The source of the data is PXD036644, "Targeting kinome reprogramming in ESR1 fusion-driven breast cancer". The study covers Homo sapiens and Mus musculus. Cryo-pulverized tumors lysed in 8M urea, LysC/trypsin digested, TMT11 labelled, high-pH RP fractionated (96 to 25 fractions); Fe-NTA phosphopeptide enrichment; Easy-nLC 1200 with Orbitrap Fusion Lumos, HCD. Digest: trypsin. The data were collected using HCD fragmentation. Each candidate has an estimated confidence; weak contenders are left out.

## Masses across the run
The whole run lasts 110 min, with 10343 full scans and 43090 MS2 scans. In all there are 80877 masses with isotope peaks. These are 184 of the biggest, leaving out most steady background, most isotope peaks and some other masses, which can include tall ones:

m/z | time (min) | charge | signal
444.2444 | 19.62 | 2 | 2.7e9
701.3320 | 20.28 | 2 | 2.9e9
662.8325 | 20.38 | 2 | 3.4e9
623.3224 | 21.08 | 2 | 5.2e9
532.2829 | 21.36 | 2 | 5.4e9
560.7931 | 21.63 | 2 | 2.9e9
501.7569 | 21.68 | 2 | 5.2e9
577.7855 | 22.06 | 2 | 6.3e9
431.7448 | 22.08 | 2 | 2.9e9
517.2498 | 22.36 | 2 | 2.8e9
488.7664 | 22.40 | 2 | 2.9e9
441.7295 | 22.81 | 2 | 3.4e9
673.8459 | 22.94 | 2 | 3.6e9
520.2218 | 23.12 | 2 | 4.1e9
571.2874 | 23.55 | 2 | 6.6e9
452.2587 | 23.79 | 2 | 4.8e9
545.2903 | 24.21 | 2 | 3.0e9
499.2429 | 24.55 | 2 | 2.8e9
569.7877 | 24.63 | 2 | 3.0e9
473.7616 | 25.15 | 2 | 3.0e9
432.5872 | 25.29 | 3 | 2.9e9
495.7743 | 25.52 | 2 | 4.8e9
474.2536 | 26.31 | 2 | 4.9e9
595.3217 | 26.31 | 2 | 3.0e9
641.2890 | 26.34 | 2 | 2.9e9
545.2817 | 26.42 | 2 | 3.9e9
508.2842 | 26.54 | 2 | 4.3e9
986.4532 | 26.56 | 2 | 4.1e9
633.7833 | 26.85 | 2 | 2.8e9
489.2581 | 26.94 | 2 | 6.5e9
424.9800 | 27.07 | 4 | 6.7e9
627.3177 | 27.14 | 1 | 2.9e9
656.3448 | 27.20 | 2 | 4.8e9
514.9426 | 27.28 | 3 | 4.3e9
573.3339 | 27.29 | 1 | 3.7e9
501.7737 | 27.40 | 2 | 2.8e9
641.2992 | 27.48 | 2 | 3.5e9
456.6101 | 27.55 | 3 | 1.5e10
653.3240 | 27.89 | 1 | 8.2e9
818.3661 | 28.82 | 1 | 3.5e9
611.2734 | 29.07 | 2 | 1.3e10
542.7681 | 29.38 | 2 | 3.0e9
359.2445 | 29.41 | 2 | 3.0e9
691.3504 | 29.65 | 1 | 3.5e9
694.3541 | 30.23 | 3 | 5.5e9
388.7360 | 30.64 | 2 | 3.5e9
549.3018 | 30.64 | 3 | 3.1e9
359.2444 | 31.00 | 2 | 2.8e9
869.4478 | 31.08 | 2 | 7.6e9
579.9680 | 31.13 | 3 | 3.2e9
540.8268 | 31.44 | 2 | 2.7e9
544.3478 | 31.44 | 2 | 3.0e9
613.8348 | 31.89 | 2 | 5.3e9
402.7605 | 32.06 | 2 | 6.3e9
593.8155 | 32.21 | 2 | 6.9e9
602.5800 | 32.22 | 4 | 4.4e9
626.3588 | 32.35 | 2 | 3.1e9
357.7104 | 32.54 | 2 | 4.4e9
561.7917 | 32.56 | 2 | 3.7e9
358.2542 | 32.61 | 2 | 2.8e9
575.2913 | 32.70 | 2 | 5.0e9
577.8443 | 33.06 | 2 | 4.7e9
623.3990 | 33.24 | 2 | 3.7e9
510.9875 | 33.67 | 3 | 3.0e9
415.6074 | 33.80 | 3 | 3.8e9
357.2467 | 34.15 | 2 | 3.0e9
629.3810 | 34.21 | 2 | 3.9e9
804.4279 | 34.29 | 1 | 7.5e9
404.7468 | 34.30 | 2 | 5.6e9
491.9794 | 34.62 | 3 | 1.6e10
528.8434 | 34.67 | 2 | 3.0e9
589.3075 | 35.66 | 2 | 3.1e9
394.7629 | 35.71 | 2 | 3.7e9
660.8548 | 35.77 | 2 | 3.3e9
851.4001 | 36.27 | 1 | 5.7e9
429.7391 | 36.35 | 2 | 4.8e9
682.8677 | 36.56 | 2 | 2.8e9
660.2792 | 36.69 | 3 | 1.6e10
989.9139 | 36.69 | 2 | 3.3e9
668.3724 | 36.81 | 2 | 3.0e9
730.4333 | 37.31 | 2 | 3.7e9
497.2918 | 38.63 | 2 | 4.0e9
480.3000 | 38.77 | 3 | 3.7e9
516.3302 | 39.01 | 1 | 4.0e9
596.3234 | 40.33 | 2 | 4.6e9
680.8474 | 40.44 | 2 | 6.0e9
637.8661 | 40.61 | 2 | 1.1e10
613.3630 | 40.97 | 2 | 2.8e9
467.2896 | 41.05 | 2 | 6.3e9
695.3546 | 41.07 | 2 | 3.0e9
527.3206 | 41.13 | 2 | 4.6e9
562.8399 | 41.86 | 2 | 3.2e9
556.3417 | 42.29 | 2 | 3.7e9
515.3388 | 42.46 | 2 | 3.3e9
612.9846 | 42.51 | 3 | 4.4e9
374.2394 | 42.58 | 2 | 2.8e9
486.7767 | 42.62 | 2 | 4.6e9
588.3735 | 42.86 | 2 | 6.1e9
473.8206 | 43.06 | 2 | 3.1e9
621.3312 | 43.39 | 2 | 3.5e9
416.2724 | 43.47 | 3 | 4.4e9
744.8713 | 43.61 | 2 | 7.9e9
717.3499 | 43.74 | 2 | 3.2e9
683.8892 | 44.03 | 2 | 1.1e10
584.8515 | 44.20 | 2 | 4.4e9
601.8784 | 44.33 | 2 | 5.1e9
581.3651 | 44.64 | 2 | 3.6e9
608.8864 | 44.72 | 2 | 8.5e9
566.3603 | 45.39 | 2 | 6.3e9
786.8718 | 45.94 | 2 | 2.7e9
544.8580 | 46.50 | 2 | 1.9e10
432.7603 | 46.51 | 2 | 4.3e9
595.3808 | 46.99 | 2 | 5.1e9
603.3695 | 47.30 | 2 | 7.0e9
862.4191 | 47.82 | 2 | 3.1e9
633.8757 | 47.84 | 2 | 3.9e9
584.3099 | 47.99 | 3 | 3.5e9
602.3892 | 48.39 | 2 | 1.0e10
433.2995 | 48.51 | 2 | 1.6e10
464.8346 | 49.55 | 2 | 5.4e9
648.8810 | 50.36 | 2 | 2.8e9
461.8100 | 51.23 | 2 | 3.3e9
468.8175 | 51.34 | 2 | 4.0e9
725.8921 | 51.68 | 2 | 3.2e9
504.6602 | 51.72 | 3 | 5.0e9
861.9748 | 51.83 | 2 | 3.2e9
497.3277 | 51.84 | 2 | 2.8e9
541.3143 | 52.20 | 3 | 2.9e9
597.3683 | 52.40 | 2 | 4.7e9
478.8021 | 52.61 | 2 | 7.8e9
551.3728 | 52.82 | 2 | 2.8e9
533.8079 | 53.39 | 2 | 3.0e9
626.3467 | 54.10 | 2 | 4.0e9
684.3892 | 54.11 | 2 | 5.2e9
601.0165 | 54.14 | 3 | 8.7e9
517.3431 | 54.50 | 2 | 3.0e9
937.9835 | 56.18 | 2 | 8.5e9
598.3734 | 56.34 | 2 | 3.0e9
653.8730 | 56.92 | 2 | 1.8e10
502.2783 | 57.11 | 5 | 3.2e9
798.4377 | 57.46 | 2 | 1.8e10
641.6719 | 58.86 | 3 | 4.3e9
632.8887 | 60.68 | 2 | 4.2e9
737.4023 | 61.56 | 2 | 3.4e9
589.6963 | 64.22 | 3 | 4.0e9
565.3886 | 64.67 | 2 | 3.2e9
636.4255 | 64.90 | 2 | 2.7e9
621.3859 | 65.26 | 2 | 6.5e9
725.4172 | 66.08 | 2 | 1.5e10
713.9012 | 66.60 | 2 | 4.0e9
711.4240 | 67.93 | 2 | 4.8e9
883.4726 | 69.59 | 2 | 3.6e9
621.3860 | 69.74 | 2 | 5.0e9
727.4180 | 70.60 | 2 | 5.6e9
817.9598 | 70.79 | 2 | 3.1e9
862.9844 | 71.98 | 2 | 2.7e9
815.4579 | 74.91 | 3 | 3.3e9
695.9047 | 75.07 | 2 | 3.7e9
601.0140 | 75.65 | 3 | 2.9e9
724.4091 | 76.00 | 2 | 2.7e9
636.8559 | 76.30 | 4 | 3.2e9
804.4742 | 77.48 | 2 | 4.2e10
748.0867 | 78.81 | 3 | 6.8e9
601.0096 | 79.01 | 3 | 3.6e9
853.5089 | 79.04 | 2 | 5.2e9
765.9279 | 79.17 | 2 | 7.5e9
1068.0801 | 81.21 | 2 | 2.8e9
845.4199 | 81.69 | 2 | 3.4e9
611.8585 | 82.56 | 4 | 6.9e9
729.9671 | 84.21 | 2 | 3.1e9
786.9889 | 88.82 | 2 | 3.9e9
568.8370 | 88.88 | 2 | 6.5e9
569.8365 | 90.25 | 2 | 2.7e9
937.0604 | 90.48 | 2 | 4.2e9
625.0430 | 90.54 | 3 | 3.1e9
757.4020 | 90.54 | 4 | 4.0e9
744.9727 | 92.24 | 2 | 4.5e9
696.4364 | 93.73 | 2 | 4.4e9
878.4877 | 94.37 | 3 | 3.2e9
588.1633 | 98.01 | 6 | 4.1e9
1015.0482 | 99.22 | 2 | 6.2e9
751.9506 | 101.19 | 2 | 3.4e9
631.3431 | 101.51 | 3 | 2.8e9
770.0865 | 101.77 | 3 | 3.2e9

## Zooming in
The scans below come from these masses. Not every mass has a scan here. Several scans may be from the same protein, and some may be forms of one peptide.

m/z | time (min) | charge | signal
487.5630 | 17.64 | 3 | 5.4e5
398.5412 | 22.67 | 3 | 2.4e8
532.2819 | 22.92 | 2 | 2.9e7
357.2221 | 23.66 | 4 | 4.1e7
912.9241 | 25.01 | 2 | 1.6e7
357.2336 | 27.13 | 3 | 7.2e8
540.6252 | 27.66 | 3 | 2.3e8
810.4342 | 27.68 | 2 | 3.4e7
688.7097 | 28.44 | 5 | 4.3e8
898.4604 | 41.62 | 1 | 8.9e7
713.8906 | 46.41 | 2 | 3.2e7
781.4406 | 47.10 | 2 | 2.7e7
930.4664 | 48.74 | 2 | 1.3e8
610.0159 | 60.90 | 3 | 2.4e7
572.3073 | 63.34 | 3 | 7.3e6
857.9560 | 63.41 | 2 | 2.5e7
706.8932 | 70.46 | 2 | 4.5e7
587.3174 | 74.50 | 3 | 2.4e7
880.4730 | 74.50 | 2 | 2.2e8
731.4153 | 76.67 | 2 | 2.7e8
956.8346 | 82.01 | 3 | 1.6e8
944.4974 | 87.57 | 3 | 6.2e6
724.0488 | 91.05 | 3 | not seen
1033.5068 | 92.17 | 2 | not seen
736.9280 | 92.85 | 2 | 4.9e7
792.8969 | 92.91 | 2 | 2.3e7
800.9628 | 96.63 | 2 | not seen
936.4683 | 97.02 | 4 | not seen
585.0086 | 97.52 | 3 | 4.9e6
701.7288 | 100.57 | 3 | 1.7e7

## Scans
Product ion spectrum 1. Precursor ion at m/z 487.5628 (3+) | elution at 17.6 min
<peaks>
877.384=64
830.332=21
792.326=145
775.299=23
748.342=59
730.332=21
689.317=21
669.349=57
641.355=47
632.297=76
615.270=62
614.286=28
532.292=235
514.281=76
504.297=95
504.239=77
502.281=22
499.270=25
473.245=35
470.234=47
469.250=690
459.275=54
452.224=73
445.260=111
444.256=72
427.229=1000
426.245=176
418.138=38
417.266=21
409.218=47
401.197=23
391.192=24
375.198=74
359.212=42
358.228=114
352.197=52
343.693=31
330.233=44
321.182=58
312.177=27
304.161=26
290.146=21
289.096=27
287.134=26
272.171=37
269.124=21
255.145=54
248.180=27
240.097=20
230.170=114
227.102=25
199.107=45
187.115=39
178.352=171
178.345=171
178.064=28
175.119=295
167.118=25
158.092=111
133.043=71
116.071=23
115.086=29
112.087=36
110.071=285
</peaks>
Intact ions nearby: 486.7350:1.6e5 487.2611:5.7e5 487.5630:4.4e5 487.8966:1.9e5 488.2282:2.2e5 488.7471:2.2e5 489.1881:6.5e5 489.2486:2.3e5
Fragment ions:
175.12 y1 +R
304.16 y2 +E
375.20 y3 +A
504.24 y4 +E
632.30 y5 +Q
792.33 y6 +C[Carbamidomethyl]
358.23 b1 +[TMT6plex]-Q
445.26 b2 +S
532.29 b3 +S
669.35 b4 +H
158.09 y1-NH3
287.13 y2-NH3
614.29 y5-H2O
615.27 y5-NH3
775.30 y6-NH3
514.28 b3-H2O
330.23 a1
417.27 a2
504.30 a3
641.36 a4
418.14 internal C[Carbamidomethyl]QE
110.07 imm. H
112.09 imm. R-NH3
133.04 imm. C(cam)
230.17 tag ion
Top hit: [TMT6plex]-QSSHC[Carbamidomethyl]QEAER
Posterior probability: 99%
Runners-up: -
Source protein: Guanylate cyclase soluble subunit alpha-1 (Gucy1a1, Q9ERL9, Mus musculus)

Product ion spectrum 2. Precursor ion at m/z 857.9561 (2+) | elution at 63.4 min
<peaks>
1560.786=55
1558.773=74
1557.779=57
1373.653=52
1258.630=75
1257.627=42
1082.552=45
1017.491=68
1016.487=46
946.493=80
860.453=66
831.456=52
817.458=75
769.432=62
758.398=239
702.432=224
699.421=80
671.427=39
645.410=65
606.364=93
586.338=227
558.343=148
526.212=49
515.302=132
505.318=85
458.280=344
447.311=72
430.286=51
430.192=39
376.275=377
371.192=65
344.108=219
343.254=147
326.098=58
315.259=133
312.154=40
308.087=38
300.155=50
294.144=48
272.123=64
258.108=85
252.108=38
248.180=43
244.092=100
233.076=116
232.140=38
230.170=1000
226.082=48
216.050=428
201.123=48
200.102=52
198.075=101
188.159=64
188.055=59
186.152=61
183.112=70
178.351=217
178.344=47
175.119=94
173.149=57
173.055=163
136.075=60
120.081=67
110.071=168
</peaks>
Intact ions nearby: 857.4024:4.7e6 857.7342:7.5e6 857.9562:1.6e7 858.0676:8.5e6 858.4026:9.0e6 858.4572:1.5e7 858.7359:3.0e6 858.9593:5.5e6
Fragment ions:
376.28 y1 +K[TMT6plex]
505.32 y2 +E
606.36 y3 +T
769.43 y4 +Y
1016.49 y6 +C[Carbamidomethyl]S
1257.63 y9 +GAL
343.25 b1 +[TMT6plex]-L
458.28 b2 +D
515.30 b3 +G
586.34 b4 +A
699.42 b5 +L
946.49 b7 +C[Carbamidomethyl]S
315.26 a1
430.29 a2
558.34 a4
671.43 a5
244.09 internal DGA
136.08 imm. Y
230.17 tag ion
Top hit: [TMT6plex]-LDGALC[Carbamidomethyl]SYTEK[TMT6plex]
Posterior probability: 99%
Runners-up: -
Source protein: Uridine phosphorylase 1 (Upp1, P52624, Mus musculus)

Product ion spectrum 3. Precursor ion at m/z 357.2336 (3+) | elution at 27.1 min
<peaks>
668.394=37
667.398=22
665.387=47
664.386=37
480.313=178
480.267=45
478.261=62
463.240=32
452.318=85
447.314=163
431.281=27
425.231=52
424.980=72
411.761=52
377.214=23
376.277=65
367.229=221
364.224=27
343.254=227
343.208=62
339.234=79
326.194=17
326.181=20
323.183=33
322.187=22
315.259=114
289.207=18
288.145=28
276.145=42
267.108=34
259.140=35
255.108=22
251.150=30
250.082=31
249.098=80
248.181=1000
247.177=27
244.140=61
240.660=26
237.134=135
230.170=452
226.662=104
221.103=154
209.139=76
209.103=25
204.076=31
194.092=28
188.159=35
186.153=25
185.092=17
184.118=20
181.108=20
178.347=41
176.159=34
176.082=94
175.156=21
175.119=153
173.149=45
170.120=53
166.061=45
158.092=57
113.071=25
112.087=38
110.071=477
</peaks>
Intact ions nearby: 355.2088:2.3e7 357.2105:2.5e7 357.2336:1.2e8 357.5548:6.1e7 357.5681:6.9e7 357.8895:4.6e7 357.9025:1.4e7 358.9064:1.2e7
Fragment ions: no ion series assigned
Top hit: unassigned

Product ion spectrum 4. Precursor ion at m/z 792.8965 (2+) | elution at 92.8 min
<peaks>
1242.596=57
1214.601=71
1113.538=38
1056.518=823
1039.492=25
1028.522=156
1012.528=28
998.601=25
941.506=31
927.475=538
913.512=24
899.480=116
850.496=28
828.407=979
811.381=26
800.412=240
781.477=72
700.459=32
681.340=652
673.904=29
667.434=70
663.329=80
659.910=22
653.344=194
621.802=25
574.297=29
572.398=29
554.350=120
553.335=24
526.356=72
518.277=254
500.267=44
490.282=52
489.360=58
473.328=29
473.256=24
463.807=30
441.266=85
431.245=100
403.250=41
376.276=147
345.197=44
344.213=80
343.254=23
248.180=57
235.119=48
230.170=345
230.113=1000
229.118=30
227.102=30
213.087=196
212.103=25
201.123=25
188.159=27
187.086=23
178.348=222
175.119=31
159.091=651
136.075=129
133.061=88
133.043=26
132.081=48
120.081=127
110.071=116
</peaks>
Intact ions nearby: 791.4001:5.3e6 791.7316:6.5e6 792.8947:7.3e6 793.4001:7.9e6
Fragment ions:
133.06 y1 +N
230.11 y2 +P
344.21 b1 +[TMT6plex]-N
431.25 b2 +S
518.28 b3 +S
681.34 b4 +Y
828.41 b5 +F
927.48 b6 +V
1056.52 b7 +E
1242.60 b8 +W
212.10 y2-H2O
213.09 y2-NH3
500.27 b3-H2O
663.33 b4-H2O
811.38 b5-NH3
1039.49 b7-NH3
403.25 a2
490.28 a3
653.34 a4
800.41 a5
899.48 a6
1028.52 a7
1214.60 a8
201.12 internal VE-CO
229.12 internal VE
120.08 imm. F
136.08 imm. Y
159.09 imm. W
230.17 tag ion
Top hit: [TMT6plex]-NSSYFVEWIPN
Posterior probability: 99%
Runners-up: -
Source protein: Tubulin beta-4B chain (TUBB4B, P68371, Homo sapiens) (or a close relative)

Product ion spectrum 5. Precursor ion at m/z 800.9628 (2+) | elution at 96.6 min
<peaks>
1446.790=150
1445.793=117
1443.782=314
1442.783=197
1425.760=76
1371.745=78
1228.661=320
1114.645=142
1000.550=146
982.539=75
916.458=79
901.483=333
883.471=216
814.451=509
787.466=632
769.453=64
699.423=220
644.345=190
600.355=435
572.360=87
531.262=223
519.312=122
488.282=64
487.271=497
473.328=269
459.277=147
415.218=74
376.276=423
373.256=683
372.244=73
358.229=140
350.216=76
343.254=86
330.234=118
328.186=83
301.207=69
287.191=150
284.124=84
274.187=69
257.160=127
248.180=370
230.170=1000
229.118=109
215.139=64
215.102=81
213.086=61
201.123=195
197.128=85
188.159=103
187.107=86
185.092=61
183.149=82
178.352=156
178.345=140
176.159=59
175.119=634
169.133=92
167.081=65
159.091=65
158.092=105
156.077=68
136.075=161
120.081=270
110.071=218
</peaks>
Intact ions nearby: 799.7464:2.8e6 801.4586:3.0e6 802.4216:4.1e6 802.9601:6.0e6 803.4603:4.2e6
Fragment ions:
175.12 y1 +R
274.19 y2 +V
373.26 y3 +V
488.28 y4 +D
787.47 y7 +SVL
1114.65 y10 +LVD
287.19 b1 +[TMT6plex]-G
358.23 b2 +A
487.27 b3 +E
600.36 b4 +L
699.42 b5 +V
814.45 b6 +D
901.48 b7 +S
1000.55 b8 +V
1228.66 b10 +LD
158.09 y1-NH3
257.16 y2-NH3
769.45 y7-H2O
883.47 b7-H2O
982.54 b8-H2O
330.23 a2
459.28 a3
572.36 a4
187.11 internal SV
201.12 internal LD-CO
215.10 internal VD
229.12 internal LD
328.19 internal LVD
415.22 internal LVDS
230.17 tag ion
Top hit: [TMT6plex]-GAELVDSVLDVVR
Posterior probability: 90%
Runners-up: -
Source protein: Tubulin beta-4B chain (TUBB4B, P68371, Homo sapiens) (or a close relative)

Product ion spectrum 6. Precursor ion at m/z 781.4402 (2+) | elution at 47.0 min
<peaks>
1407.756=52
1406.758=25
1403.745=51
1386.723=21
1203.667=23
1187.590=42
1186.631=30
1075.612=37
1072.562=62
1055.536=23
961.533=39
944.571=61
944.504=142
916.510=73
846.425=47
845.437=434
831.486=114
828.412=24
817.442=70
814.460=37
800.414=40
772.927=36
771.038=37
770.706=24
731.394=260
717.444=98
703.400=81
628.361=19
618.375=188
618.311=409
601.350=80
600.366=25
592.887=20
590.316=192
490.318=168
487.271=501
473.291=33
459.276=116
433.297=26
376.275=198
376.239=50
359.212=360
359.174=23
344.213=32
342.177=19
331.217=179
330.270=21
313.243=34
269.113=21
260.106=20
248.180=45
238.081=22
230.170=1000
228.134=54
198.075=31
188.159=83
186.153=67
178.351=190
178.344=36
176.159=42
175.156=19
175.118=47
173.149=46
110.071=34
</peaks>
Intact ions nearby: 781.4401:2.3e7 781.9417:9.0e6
Fragment ions:
376.28 y1 +K[TMT6plex]
490.32 y2 +N
618.38 y3 +Q
717.44 y4 +V
831.49 y5 +N
944.57 y6 +L
1075.61 y7 +M
1203.67 y8 +Q
359.21 b1 +[TMT6plex]-E
487.27 b2 +Q
618.31 b3 +M
731.39 b4 +L
845.44 b5 +N
944.50 b6 +V
1072.56 b7 +Q
473.29 y2-NH3
600.37 y3-H2O
601.35 y3-NH3
814.46 y5-NH3
828.41 b5-NH3
1055.54 b7-NH3
331.22 a1
459.28 a2
590.32 a3
703.40 a4
817.44 a5
916.51 a6
772.93 parent-NH3++
228.13 internal LN
260.11 internal QM
342.18 internal NVQ
359.17 internal MLN
230.17 tag ion
Top hit: [TMT6plex]-EQMLNVQNK[TMT6plex]
Posterior probability: 99%
Runners-up: -
Source protein: Tubulin beta-4B chain (TUBB4B, P68371, Homo sapiens) (or a close relative)

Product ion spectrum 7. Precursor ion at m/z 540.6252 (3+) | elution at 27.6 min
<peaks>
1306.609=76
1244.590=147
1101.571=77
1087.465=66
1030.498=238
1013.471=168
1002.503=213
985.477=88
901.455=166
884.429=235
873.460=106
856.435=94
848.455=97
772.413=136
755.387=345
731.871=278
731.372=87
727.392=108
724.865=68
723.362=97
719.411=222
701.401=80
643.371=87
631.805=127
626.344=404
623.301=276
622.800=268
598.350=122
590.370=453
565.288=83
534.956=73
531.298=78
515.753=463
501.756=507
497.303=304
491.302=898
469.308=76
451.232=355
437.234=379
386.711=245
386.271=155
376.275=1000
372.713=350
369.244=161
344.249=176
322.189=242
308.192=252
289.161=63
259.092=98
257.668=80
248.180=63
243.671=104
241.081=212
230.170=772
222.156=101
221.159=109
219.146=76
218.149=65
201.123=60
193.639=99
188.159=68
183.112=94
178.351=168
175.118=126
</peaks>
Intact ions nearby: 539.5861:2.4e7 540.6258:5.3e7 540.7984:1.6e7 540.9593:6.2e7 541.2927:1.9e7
Fragment ions:
376.28 y1 +K[TMT6plex]
491.30 y2 +D
590.37 y3 +V
719.41 y4 +E
848.46 y5 +E
386.27 b1 +[TMT6plex]-R
193.64 b1++
257.67 b2++ +Q
643.37 b3 +E
322.19 b3++
772.41 b4 +E
386.71 b4++
901.46 b5 +E
451.23 b5++
1030.50 b6 +E
515.75 b6++
565.29 b7++ +V
1244.59 b8 +D
622.80 b8++
701.40 y4-H2O
497.30 b2-NH3
626.34 b3-NH3
755.39 b4-NH3
884.43 b5-NH3
1013.47 b6-NH3
873.46 a5
1002.50 a6
241.08 internal EE-H2O
259.09 internal EE
230.17 tag ion
623.30 b8++ M+1
Top hit: [TMT6plex]-RQEEEEVDK[TMT6plex]
Posterior probability: 99%
Runners-up: -
Source protein: G protein pathway suppressor 2 (GPS2, Q13227, Homo sapiens)

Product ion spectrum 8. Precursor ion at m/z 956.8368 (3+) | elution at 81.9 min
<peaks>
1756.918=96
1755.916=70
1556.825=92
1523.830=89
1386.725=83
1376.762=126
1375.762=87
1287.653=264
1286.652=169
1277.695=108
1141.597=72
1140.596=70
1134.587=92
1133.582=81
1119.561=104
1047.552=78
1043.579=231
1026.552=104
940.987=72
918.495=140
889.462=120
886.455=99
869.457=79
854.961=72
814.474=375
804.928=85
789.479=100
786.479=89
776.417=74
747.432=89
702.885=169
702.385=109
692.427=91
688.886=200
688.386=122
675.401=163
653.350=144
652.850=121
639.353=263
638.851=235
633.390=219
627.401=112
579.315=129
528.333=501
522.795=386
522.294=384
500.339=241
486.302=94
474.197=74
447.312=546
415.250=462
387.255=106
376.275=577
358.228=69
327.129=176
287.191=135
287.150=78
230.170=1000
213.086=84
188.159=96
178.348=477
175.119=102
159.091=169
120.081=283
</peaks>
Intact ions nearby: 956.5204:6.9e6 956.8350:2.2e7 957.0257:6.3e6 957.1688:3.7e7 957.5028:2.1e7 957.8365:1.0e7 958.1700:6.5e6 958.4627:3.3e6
Fragment ions:
376.28 y1 +K[TMT6plex]
447.31 y2 +A
633.39 y3 +W
747.43 y4 +N
918.50 y6 +GN
1133.58 y9 +SGA
287.19 b1 +[TMT6plex]-G
415.25 b2 +Q
528.33 b3 +I
675.40 b4 +F
1043.58 b7 +RPD
522.29 b7++
579.32 b8++ +N
652.85 b9++ +F
702.39 b10++ +V
814.47 b5-NH3
1026.55 b7-NH3
1140.60 b8-NH3
1386.73 b10-NH3
387.26 a2
500.34 a3
213.09 internal PD
327.13 internal PDN
474.20 internal PDNF
120.08 imm. F
159.09 imm. W
230.17 tag ion
522.80 b7++ M+1
653.35 b9++ M+1
702.89 b10++ M+1
1134.59 y9 M+1
1141.60 b8-NH3 M+1
Top hit: [TMT6plex]-GQIFRPDNFVFGQSGAGNNWAK[TMT6plex]
Posterior probability: 99%
Runners-up: -
Source protein: Tubulin beta-4B chain (TUBB4B, P68371, Homo sapiens) (or a close relative)

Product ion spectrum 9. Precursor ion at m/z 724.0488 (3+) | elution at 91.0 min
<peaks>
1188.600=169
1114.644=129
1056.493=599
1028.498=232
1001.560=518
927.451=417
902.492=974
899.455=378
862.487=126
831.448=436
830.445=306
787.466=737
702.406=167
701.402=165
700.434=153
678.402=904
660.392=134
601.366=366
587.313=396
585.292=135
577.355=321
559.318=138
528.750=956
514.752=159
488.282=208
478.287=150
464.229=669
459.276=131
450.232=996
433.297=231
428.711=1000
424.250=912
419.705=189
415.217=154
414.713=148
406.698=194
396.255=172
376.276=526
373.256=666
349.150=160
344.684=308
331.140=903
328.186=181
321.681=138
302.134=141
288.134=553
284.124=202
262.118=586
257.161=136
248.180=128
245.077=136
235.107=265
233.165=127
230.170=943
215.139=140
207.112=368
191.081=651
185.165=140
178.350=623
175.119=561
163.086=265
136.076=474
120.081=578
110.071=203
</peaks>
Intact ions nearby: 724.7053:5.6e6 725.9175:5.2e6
Compared with scan 5, this peptide measures about 569.21 Da heavier. Recurring here: that scan's y1, y3, y4, y7 and y10. Shifted by that mass: that scan's b2 to 927.45 (b7 here), b3 to 1056.49 (b8 here).
Fragment ions:
175.12 y1 +R
373.26 y3 +VV
488.28 y4 +D
601.37 y5 +L
700.43 y6 +V
787.47 y7 +S
902.49 y8 +D
1001.56 y9 +V
1114.64 y10 +L
424.25 b2 +[TMT6plex]-GH
587.31 b3 +Y
344.68 b4++ +T
428.71 b6++ +E[Dehydrated]G
927.45 b7 +A
464.23 b7++
1056.49 b8 +E
528.75 b8++
585.29 b9++ +L
257.16 y2-NH3
419.71 b6-H2O++
396.26 a2
559.32 a3
899.46 a7
1028.50 a8
284.12 internal VDS-H2O
302.13 internal VDS
328.19 internal LVD
415.22 internal LVDS
110.07 imm. H
136.08 imm. Y
230.17 tag ion
Top hit: [TMT6plex]-GHYTE[Dehydrated]GAELVDSVLDVVR
Posterior probability: 65%
Runners-up: [TMT6plex]-GHYT[Dehydrated]EGAELVDSVLDVVR - 20%
The peaks do not settle the modification site.
Source protein: Tubulin beta-4B chain (TUBB4B, P68371, Homo sapiens) (or a close relative)

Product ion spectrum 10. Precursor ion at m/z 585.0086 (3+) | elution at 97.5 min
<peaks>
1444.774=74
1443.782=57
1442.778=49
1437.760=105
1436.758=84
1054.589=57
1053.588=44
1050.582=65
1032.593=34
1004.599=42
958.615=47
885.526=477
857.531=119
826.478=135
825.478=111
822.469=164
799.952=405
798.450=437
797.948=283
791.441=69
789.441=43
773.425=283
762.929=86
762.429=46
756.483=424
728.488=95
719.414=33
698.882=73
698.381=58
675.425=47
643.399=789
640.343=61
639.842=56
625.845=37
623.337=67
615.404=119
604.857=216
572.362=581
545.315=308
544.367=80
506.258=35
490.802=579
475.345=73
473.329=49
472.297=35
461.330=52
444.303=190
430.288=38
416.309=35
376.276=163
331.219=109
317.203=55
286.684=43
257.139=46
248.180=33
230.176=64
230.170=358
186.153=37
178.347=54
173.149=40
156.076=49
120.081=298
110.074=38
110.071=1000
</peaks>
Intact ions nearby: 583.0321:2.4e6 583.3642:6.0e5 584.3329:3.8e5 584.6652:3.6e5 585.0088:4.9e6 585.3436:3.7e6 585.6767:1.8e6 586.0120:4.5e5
Fragment ions:
376.28 y1 +K[TMT6plex]
475.35 y2 +V
490.80 y7++
604.86 y9++ +LD
317.20 b1 +[TMT6plex]-S
430.29 b2 +L
545.32 b3 +D
773.43 b5 +LD
230.17 tag ion
Top hit: [TMT6plex]-SLDLDGIIAEVK[TMT6plex] plus a sodium ion in place of a proton (+21.982 Da), site not determined
Posterior probability: 90%
Runners-up: -
Source protein: Keratin, type II cytoskeletal 7 (KRT7, P08729, Homo sapiens) (or a close relative)

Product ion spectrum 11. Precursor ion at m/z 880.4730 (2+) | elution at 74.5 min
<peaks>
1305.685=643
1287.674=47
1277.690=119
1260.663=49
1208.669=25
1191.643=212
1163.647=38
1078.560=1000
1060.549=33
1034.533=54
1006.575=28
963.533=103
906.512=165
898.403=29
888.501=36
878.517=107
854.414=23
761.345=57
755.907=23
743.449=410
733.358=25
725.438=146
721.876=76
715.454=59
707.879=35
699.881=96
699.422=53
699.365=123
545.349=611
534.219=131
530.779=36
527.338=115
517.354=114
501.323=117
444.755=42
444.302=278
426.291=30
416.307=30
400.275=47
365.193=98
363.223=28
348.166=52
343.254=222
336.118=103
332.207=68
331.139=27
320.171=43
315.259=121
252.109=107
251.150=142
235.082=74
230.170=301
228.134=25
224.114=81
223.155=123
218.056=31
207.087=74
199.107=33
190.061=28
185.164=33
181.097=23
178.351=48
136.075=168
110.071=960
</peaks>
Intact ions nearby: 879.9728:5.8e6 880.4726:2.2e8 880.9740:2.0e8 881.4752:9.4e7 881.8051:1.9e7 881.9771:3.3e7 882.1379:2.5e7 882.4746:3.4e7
Fragment ions:
343.25 b1 +[TMT6plex]-L
444.30 b2 +T
545.35 b3 +T
743.45 b5 +PT
906.51 b6 +Y
963.53 b7 +G
1078.56 b8 +D
1191.64 b9 +L
1305.69 b10 +N
721.88 b11++ +H
426.29 b2-H2O
527.34 b3-H2O
725.44 b5-H2O
888.50 b6-H2O
1060.55 b8-H2O
1287.67 b10-H2O
315.26 a1
416.31 a2
517.35 a3
715.45 a5
878.52 a6
1163.65 a9
1277.69 a10
181.10 internal TP-H2O
199.11 internal TP
223.16 internal HL-CO
224.11 internal NH-CO
228.13 internal LN
251.15 internal HL
252.11 internal NH
336.12 internal YGD
365.19 internal LNH
534.22 internal PTYGD
110.07 imm. H
136.08 imm. Y
230.17 tag ion
Top hit: [TMT6plex]-LTTPTYGDLNHLVS
Posterior probability: 99%
Runners-up: -
Source protein: Tubulin beta-4B chain (TUBB4B, P68371, Homo sapiens) (or a close relative)

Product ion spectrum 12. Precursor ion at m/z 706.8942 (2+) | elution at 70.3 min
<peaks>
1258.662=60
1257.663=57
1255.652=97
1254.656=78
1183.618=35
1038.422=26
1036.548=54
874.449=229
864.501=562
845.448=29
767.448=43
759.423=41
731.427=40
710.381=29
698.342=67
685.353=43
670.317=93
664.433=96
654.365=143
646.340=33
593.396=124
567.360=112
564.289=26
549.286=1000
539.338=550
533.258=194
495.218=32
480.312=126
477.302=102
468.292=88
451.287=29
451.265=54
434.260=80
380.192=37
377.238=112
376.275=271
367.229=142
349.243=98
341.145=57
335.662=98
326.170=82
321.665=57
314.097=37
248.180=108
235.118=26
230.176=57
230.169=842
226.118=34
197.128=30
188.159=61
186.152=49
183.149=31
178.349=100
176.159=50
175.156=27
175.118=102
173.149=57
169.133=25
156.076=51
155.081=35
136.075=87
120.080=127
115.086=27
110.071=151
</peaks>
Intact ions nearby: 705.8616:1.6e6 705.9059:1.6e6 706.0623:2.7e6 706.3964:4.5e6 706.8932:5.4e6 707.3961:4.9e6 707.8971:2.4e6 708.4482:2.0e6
Fragment ions:
376.28 y1 +K[TMT6plex]
539.34 y2 +Y
654.37 y3 +D
767.45 y4 +L
864.50 y5 +P
1036.55 y7 +GD
377.24 b1 +[TMT6plex]-F
434.26 b2 +G
549.29 b3 +D
646.34 b4 +P
759.42 b5 +L
874.45 b6 +D
349.24 a1
731.43 a5
326.17 internal DPL
120.08 imm. F
136.08 imm. Y
230.17 tag ion
Top hit: [TMT6plex]-FGDPLDYK[TMT6plex]
Posterior probability: 99%
Runners-up: -
Source protein: Integrin alpha-M (Itgam, P05555, Mus musculus)

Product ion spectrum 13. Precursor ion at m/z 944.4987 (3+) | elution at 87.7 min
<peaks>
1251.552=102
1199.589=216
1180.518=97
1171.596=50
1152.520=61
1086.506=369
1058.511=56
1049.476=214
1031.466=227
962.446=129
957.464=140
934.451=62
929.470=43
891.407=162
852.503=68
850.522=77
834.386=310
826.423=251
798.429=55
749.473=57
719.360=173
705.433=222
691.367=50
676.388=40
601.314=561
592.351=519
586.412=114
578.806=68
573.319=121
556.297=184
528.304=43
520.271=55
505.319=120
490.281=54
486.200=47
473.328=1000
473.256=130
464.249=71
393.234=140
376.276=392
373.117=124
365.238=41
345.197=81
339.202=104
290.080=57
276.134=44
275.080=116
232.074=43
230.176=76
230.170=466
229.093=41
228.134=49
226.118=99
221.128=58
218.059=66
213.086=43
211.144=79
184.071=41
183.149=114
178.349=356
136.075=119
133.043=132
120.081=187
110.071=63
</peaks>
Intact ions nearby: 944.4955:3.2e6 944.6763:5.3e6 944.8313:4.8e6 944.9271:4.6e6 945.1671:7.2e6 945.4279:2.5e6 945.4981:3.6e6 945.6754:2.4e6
Fragment ions:
376.28 y1 +K[TMT6plex]
473.33 y2 +P
586.41 y3 +I
749.47 y4 +Y
850.52 y5 +T
345.20 b1 +[TMT6plex]-D
473.26 b2 +Q
601.31 b3 +Q
826.42 b5 +PQ
957.46 b6 +M
1086.51 b7 +E
1199.59 b8 +L
1171.60 y18-NH3++
573.32 a3
798.43 a5
929.47 a6
1058.51 a7
339.20 internal PLQ
486.20 internal PQME
133.04 imm. C(cam)
136.08 imm. Y
230.17 tag ion
Top hit: [TMT6plex]-DQQPQMELPLQGC[Carbamidomethyl]NITYIPK[TMT6plex]
Posterior probability: 99%
Runners-up: -
Source protein: Actin filament-associated protein 1 (AFAP1, Q8N556, Homo sapiens)

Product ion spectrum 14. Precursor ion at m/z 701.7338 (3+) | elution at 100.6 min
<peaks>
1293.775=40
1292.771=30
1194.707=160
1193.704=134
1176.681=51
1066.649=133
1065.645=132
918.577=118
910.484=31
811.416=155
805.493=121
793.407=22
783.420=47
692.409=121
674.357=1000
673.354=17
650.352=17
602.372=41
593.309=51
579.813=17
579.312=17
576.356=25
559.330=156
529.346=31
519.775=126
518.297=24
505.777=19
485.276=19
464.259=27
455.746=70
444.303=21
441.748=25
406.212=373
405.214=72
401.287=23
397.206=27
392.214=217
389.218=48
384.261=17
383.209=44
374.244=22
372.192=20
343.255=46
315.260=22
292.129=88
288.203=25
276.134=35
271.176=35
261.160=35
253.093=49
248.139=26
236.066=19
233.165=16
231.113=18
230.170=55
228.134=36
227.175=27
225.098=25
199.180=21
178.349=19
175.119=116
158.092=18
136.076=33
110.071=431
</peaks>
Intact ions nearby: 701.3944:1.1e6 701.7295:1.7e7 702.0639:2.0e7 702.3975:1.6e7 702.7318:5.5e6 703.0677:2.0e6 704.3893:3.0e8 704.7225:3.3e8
Fragment ions:
175.12 y1 +R
288.20 y2 +L
401.29 y3 +I
529.35 y4 +Q
692.41 y5 +Y
805.49 y6 +I
918.58 y7 +L
1065.65 y8 +F
1193.70 y9 +Q
1292.77 y10 +V
343.26 b1 +[TMT6plex]-L
444.30 b2 +T
559.33 b3 +D
674.36 b4 +D
811.42 b5 +H
406.21 b5++
910.48 b6 +V
455.75 b6++
519.78 b7++ +Q
593.31 b8++ +F
158.09 y1-NH3
271.18 y2-NH3
384.26 y3-NH3
1176.68 y9-NH3
793.41 b5-H2O
397.21 b5-H2O++
315.26 a1
783.42 a5
199.18 internal LI-CO
225.10 internal DH-CO
227.18 internal LI
228.13 internal VQ
233.17 internal FL-CO
248.14 internal QF-CO
253.09 internal DH
261.16 internal FL
276.13 internal QF
292.13 internal YQ
374.24 internal FLI
389.22 internal QFL
405.21 internal IYQ
518.30 internal LIYQ
110.07 imm. H
136.08 imm. Y
230.17 tag ion
1066.65 y8 M+1
1194.71 y9 M+1
1293.78 y10 M+1
Top hit: [TMT6plex]-LTDDHVQFLIYQILR
Posterior probability: 90%
Runners-up: -
Source protein: Mitogen-activated protein kinase 14 (MAPK14, Q16539, Homo sapiens)

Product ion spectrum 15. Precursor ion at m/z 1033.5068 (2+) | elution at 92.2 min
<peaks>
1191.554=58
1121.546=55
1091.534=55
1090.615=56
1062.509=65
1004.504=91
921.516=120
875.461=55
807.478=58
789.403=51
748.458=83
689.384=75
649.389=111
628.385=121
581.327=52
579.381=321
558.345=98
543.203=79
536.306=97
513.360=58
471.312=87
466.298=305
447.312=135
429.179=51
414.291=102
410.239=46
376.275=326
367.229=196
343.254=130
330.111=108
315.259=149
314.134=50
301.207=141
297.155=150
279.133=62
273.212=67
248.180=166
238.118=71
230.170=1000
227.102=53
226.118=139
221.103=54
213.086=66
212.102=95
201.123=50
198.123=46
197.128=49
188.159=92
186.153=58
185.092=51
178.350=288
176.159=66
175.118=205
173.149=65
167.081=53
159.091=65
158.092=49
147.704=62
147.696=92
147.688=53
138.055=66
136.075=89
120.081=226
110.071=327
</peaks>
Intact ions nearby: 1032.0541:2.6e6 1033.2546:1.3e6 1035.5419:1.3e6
Fragment ions:
175.12 y1 +R
789.40 y7
1062.51 y9 +SW
1191.55 y10 +E
343.25 b1 +[TMT6plex]-I
471.31 b2 +Q
558.35 b3 +S
689.38 b4 +M
875.46 b5 +W
1004.50 b6 +E
1091.53 b7 +S
158.09 y1-NH3
315.26 a1
159.09 imm. W
230.17 tag ion
Top hit: [TMT6plex]-IQSMWESWGNNMVVR
Posterior probability: 99%
Runners-up: -
Source protein: Trinucleotide repeat-containing gene 18 protein (TNRC18, O15417, Homo sapiens)

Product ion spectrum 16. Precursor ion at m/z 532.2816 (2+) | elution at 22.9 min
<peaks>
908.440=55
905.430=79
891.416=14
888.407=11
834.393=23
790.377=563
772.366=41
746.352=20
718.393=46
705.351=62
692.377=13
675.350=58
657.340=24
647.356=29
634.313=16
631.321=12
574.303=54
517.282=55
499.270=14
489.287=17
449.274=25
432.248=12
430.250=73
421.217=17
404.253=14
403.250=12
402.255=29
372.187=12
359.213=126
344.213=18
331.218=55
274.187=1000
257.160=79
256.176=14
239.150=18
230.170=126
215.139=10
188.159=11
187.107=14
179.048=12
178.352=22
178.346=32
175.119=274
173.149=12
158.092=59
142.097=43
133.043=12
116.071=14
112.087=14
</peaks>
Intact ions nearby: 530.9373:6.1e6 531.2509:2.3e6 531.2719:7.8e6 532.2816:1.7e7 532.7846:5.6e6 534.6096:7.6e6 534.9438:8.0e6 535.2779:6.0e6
Fragment ions:
175.12 y1 +R
274.19 y2 +V
634.31 y6
705.35 y7 +A
359.21 b1 +[TMT6plex]-E
430.25 b2 +A
517.28 b3 +S
574.30 b4 +G
675.35 b5 +T
790.38 b6 +D
158.09 y1-NH3
256.18 y2-H2O
257.16 y2-NH3
372.19 y3-NH3
499.27 b3-H2O
657.34 b5-H2O
772.37 b6-H2O
331.22 a1
402.26 a2
489.29 a3
647.36 a5
112.09 imm. R-NH3
230.17 tag ion
Top hit: [TMT6plex]-EASGTDVR
Posterior probability: 99%
Runners-up: -
Source protein: Spartin (Spart, Q8R1X6, Mus musculus)

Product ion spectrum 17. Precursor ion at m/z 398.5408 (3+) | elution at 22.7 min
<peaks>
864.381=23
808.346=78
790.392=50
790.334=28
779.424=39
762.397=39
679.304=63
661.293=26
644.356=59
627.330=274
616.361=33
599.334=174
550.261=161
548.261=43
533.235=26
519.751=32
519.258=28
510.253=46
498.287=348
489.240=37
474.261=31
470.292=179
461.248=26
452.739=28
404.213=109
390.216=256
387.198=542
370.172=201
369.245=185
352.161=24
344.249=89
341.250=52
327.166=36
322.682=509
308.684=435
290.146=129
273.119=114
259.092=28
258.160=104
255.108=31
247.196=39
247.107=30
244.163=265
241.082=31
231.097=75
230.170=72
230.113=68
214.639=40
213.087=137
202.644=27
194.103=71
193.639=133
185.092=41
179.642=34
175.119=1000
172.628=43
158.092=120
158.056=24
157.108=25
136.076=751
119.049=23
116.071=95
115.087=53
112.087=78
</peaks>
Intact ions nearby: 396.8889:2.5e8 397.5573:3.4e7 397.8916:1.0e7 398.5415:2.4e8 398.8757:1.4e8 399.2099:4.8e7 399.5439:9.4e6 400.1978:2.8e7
Fragment ions:
175.12 y1 +R
290.15 y2 +D
387.20 y3 +P
194.10 y3++
550.26 y4 +Y
679.30 y5 +E
808.35 y6 +E
193.64 b1++ +[TMT6plex]-R
258.16 b2++ +E
644.36 b3 +E
322.68 b3++
404.21 b4++ +Y
452.74 b5++ +P
510.25 b6++ +D
157.11 y1-H2O
158.09 y1-NH3
273.12 y2-NH3
370.17 y3-NH3
533.24 y4-NH3
661.29 y5-H2O
790.33 y6-H2O
498.29 b2-NH3
627.33 b3-NH3
790.39 b4-NH3
616.36 a3
185.09 internal PD-CO
213.09 internal PD
231.10 internal EE-CO
241.08 internal EE-H2O
259.09 internal EE
112.09 imm. R-NH3
136.08 imm. Y
230.17 tag ion
Top hit: [TMT6plex]-REEYPDR
Posterior probability: 99%
Runners-up: -
Source protein: Tubulin beta-4B chain (TUBB4B, P68371, Homo sapiens) (or a close relative)

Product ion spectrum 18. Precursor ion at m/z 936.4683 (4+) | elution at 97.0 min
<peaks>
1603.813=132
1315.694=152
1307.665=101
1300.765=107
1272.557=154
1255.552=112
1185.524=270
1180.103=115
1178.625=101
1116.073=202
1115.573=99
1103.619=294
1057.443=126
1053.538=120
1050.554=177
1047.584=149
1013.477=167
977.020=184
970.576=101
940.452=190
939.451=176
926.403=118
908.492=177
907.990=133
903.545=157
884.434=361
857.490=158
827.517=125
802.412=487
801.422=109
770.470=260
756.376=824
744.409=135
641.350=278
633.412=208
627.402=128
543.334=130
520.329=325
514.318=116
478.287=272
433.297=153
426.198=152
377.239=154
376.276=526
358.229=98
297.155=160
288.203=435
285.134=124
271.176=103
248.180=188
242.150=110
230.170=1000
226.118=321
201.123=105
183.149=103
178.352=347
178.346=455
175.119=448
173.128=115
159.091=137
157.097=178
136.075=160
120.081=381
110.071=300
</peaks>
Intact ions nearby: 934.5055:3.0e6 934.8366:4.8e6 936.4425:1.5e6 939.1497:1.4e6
Fragment ions:
175.12 y1 +R
288.20 y2 +L
1103.62 y9
1315.69 y11 +PD
907.99 y15++
1115.57 y18++ +MFH
377.24 b1 +[TMT6plex]-F
478.29 b2 +T
641.35 b3 +Y
756.38 b4 +D
884.43 b5 +Q
1013.48 b6 +E
1185.52 b8 +GD
1272.56 b9 +S
271.18 y2-NH3
110.07 imm. H
120.08 imm. F
136.08 imm. Y
230.17 tag ion
908.49 y15++ M+1
1116.07 y18++ M+1
Top hit: [TMT6plex]-FTYDQEGDSLQMFHTLERPDQAFQIVELR
Posterior probability: 90%
Runners-up: -
Source protein: SUN domain-containing protein 1 (Sun1, Q9D666, Mus musculus)

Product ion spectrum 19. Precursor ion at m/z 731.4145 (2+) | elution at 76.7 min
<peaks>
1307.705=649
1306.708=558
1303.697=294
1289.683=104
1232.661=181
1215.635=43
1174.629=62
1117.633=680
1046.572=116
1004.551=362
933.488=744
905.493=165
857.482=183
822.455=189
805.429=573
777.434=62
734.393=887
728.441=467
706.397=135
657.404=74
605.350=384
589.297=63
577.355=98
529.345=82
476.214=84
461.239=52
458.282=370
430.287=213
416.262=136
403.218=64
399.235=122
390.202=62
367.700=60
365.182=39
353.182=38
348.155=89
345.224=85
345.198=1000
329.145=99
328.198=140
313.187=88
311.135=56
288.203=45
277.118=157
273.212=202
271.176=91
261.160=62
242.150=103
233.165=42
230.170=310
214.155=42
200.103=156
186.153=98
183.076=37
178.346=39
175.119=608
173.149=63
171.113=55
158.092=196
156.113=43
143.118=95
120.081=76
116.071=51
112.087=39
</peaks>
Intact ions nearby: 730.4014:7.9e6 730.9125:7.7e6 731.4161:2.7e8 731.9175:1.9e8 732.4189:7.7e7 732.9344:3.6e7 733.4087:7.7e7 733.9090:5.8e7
Fragment ions:
175.12 y1 +R
288.20 y2 +L
345.22 y3 +G
416.26 y4 +A
529.35 y5 +I
657.40 y6 +Q
728.44 y7 +A
857.48 y8 +E
1004.55 y9 +F
1117.63 y10 +I
345.20 b1 +[TMT6plex]-D
458.28 b2 +I
605.35 b3 +F
734.39 b4 +E
805.43 b5 +A
933.49 b6 +Q
1046.57 b7 +I
1174.63 b9 +AG
158.09 y1-NH3
271.18 y2-NH3
328.20 y3-NH3
399.24 y4-NH3
430.29 a2
577.36 a3
706.40 a4
777.43 a5
905.49 a6
143.12 internal GL-CO
171.11 internal GL
200.10 internal AQ
214.16 internal QI-CO
233.17 internal IF-CO
242.15 internal QI
261.16 internal IF
277.12 internal FE
311.14 internal EAQ-H2O
313.19 internal AQI
329.15 internal EAQ
348.16 internal FEA
390.20 internal IFE
461.24 internal IFEA
476.21 internal FEAQ
112.09 imm. R-NH3
120.08 imm. F
230.17 tag ion
Top hit: [TMT6plex]-DIFEAQIAGLR
Posterior probability: 99%
Runners-up: -
Source protein: Keratin, type II cytoskeletal 7 (KRT7, P08729, Homo sapiens) (or a close relative)

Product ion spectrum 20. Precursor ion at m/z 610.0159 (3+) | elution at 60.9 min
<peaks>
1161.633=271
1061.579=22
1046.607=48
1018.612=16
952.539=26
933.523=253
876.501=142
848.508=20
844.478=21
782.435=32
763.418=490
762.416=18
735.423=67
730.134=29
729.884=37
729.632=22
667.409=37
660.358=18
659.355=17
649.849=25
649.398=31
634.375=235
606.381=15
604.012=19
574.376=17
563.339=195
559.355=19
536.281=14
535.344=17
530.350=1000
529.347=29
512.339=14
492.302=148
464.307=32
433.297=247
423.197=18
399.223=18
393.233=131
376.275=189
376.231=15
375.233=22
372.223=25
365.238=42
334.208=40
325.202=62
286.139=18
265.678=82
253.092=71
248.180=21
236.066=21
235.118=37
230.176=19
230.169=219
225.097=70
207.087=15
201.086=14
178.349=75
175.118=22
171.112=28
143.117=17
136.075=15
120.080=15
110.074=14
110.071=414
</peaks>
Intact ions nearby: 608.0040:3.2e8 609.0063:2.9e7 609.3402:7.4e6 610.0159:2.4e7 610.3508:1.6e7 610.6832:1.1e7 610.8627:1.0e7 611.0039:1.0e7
Fragment ions:
376.28 y1 +K[TMT6plex]
433.30 y2 +G
530.35 y3 +P
265.68 y3++
667.41 y4 +H
334.21 y4++
782.44 y5 +D
952.54 y7 +GL
393.23 b1 +[TMT6plex]-Y
492.30 b2 +V
563.34 b3 +A
634.38 b4 +A
763.42 b5 +E
876.50 b6 +L
933.52 b7 +G
1046.61 b8 +L
1161.63 b9 +D
649.85 b10++ +H
512.34 y3-H2O
649.40 y4-H2O
660.36 y11-NH3++
365.24 a1
464.31 a2
535.34 a3
606.38 a4
735.42 a5
848.51 a6
1018.61 a8
604.01 parent-H2O+++
143.12 internal VA-CO
171.11 internal VA
201.09 internal AE
225.10 internal DH-CO
235.12 internal HP
253.09 internal DH
286.14 internal GLD
399.22 internal LGLD
423.20 internal GLDH
110.07 imm. H
136.08 imm. Y
230.17 tag ion
Top hit: [TMT6plex]-YVAAELGLDHPGK[TMT6plex]
Posterior probability: 99%
Runners-up: -
Source protein: Uridine phosphorylase 1 (Upp1, P52624, Mus musculus)

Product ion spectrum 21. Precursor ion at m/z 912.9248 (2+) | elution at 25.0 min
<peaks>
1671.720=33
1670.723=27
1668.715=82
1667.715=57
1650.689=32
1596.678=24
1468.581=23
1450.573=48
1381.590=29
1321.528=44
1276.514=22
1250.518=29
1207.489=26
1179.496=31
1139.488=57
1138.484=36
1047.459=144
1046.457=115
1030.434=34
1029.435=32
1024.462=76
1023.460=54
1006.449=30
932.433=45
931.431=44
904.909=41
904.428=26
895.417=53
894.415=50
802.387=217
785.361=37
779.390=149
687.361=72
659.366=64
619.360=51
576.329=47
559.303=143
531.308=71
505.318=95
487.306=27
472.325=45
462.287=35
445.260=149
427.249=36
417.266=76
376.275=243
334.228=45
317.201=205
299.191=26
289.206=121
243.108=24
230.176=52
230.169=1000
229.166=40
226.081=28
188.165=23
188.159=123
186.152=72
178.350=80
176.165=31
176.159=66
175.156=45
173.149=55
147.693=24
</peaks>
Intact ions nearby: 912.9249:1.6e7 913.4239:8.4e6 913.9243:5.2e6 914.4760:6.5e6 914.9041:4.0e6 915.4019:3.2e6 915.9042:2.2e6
Fragment ions:
376.28 y1 +K[TMT6plex]
505.32 y2 +E
619.36 y3 +N
779.39 y4 +C[Carbamidomethyl]
894.42 y5 +D
1023.46 y6 +E
1138.48 y7 +D
317.20 b1 +[TMT6plex]-S
445.26 b2 +Q
559.30 b3 +N
687.36 b4 +Q
802.39 b5 +D
931.43 b6 +E
1046.46 b7 +D
487.31 y2-H2O
427.25 b2-H2O
785.36 b5-NH3
1029.44 b7-NH3
289.21 a1
417.27 a2
531.31 a3
659.37 a4
243.11 internal QN
230.17 tag ion
895.42 y5 M+1
932.43 b6 M+1
1030.43 b7-NH3 M+1
1047.46 b7 M+1
Top hit: [TMT6plex]-SQNQDEDC[Carbamidomethyl]NEK[TMT6plex]
Posterior probability: 99%
Runners-up: -
Source protein: eIF-2-alpha kinase GCN2 (EIF2AK4, Q9P2K8, Homo sapiens)

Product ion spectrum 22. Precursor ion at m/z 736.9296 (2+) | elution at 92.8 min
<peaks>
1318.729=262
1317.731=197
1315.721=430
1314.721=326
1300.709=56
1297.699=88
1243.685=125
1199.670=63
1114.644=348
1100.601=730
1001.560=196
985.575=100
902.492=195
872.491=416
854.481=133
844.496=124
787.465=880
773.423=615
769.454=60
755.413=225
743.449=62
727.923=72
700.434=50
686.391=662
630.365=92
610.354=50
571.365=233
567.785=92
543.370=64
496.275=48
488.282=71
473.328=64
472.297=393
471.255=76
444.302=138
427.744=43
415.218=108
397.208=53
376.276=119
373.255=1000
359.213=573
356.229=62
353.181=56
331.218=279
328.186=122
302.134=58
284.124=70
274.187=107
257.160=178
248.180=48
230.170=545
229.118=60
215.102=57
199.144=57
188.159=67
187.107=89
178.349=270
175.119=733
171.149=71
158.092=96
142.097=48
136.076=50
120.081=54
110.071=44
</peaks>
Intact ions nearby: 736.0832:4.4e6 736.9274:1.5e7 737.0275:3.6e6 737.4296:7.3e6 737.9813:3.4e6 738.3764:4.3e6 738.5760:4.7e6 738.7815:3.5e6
Relative to scan 5, the neutral mass is about 128.07 Da lighter. The peaks in common include scan 5's y1, y2, y3, y4, y7 and y10. Shifted by that mass: scan 5's b3 to 359.21 (b1 here), b4 to 472.30 (b2 here), b5 to 571.37 (b3 here), b6 to 686.39 (b4 here), b7 to 773.42 (b5 here).
Fragment ions:
175.12 y1 +R
274.19 y2 +V
373.26 y3 +V
488.28 y4 +D
700.43 y6 +VL
787.47 y7 +S
902.49 y8 +D
1001.56 y9 +V
1114.64 y10 +L
359.21 b1 +[TMT6plex]-E
472.30 b2 +L
571.37 b3 +V
686.39 b4 +D
773.42 b5 +S
872.49 b6 +V
985.58 b7 +L
1100.60 b8 +D
1199.67 b9 +V
158.09 y1-NH3
257.16 y2-NH3
356.23 y3-NH3
471.26 y4-NH3
769.45 y7-H2O
755.41 b5-H2O
854.48 b6-H2O
331.22 a1
444.30 a2
543.37 a3
844.50 a6
727.92 parent-H2O++
171.15 internal VV-CO
187.11 internal SV
199.14 internal VV
215.10 internal VD
229.12 internal LD
284.12 internal VDS-H2O
302.13 internal VDS
328.19 internal LVD
415.22 internal LVDS
230.17 tag ion
Top hit: [TMT6plex]-ELVDSVLDVVR
Posterior probability: 99%
Runners-up: -
Source protein: Tubulin beta-4B chain (TUBB4B, P68371, Homo sapiens) (or a close relative)

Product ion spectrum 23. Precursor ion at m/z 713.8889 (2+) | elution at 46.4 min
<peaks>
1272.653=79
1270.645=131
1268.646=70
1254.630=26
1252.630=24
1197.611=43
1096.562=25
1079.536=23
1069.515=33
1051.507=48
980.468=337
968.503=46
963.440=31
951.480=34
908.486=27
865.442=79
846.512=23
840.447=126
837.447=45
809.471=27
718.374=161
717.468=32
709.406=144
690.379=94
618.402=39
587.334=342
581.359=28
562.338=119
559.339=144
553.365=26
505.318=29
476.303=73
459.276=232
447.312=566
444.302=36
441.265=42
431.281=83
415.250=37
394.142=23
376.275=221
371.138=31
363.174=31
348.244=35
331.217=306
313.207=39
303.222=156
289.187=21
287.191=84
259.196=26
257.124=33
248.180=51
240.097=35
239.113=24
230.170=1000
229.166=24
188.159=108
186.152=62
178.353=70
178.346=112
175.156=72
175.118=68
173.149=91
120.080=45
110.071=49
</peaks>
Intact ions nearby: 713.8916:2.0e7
Fragment ions:
376.28 y1 +K[TMT6plex]
447.31 y2 +A
562.34 y3 +D
709.41 y4 +F
840.45 y5 +M
968.50 y6 +Q
1096.56 y7 +Q
331.22 b1 +[TMT6plex]-T
459.28 b2 +Q
587.33 b3 +Q
718.37 b4 +M
865.44 b5 +F
980.47 b6 +D
1051.51 b7 +A
951.48 y6-NH3
1079.54 y7-NH3
441.27 b2-H2O
963.44 b6-NH3
303.22 a1
431.28 a2
559.34 a3
690.38 a4
837.45 a5
257.12 internal QQ
394.14 internal MFD
120.08 imm. F
230.17 tag ion
Top hit: [TMT6plex]-TQQMFDAK[TMT6plex]
Posterior probability: 99%
Runners-up: -
Source protein: Tubulin beta-4B chain (TUBB4B, P68371, Homo sapiens) (or a close relative)

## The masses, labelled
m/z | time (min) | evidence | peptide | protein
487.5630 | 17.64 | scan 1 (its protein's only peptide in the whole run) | [TMT6plex]-QSSHC[Carbamidomethyl]QEAER | Gucy1a1 (rests on one peptide)
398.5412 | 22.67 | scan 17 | [TMT6plex]-REEYPDR | TUBB4B (or a close relative)
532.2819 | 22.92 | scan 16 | [TMT6plex]-EASGTDVR | Spart
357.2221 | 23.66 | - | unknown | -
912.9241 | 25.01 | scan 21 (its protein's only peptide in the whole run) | [TMT6plex]-SQNQDEDC[Carbamidomethyl]NEK[TMT6plex] | EIF2AK4 (rests on one peptide)
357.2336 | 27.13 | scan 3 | unknown | -
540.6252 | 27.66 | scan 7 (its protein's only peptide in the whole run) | [TMT6plex]-RQEEEEVDK[TMT6plex] | GPS2 (rests on one peptide)
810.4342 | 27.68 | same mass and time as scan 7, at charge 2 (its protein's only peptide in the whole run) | [TMT6plex]-RQEEEEVDK[TMT6plex] | GPS2 (rests on one peptide)
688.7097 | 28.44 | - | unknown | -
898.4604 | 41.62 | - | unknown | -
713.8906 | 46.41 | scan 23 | [TMT6plex]-TQQMFDAK[TMT6plex] | TUBB4B (or a close relative)
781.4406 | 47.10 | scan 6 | [TMT6plex]-EQMLNVQNK[TMT6plex] | TUBB4B (or a close relative)
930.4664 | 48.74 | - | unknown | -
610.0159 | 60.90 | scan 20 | [TMT6plex]-YVAAELGLDHPGK[TMT6plex] | Upp1
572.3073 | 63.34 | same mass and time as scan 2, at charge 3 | [TMT6plex]-LDGALC[Carbamidomethyl]SYTEK[TMT6plex] | Upp1
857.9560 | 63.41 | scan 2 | [TMT6plex]-LDGALC[Carbamidomethyl]SYTEK[TMT6plex] | Upp1
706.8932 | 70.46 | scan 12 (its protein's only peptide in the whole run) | [TMT6plex]-FGDPLDYK[TMT6plex] | Itgam (rests on one peptide)
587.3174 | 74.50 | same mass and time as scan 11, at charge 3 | [TMT6plex]-LTTPTYGDLNHLVS | TUBB4B (or a close relative)
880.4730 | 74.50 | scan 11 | [TMT6plex]-LTTPTYGDLNHLVS | TUBB4B (or a close relative)
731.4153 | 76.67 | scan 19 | [TMT6plex]-DIFEAQIAGLR | KRT7 (or a close relative)
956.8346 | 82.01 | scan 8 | [TMT6plex]-GQIFRPDNFVFGQSGAGNNWAK[TMT6plex] | TUBB4B (or a close relative)
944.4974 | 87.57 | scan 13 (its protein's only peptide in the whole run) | [TMT6plex]-DQQPQMELPLQGC[Carbamidomethyl]NITYIPK[TMT6plex] | AFAP1 (rests on one peptide)
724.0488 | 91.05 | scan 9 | [TMT6plex]-GHYTE[Dehydrated]GAELVDSVLDVVR (site uncertain) | TUBB4B (or a close relative)
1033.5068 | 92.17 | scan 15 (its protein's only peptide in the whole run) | [TMT6plex]-IQSMWESWGNNMVVR | TNRC18 (rests on one peptide)
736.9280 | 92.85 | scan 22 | [TMT6plex]-ELVDSVLDVVR | TUBB4B (or a close relative)
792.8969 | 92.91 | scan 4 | [TMT6plex]-NSSYFVEWIPN | TUBB4B (or a close relative)
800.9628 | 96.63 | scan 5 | [TMT6plex]-GAELVDSVLDVVR | TUBB4B (or a close relative)
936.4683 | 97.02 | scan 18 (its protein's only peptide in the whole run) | [TMT6plex]-FTYDQEGDSLQMFHTLERPDQAFQIVELR | Sun1 (rests on one peptide)
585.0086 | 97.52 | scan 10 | [TMT6plex]-SLDLDGIIAEVK[TMT6plex], carrying a sodium ion in place of a proton (+21.982 Da) at an undetermined site | KRT7 (or a close relative)
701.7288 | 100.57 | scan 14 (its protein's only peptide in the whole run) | [TMT6plex]-LTDDHVQFLIYQILR | MAPK14 (rests on one peptide)

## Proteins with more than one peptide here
- Scans 2 and 20: 2 peptides of Uridine phosphorylase 1 (Upp1, P52624, Mus musculus). These scans cover residues 72-84 and 221-231 of its 311 residues.
- Scans 4, 5, 6, 8, 9, 11, 17, 22 and 23: 9 peptides of Tubulin beta-4B chain (TUBB4B, P68371, Homo sapiens). These scans cover residues 82-121, 156-162, 217-230, 290-297 and 328-347 of its 445 residues. Each could also come from a close relative.
- Scans 10 and 19: 2 peptides of Keratin, type II cytoskeletal 7 (KRT7, P08729, Homo sapiens). These scans cover residues 139-149 and 254-265 of its 469 residues.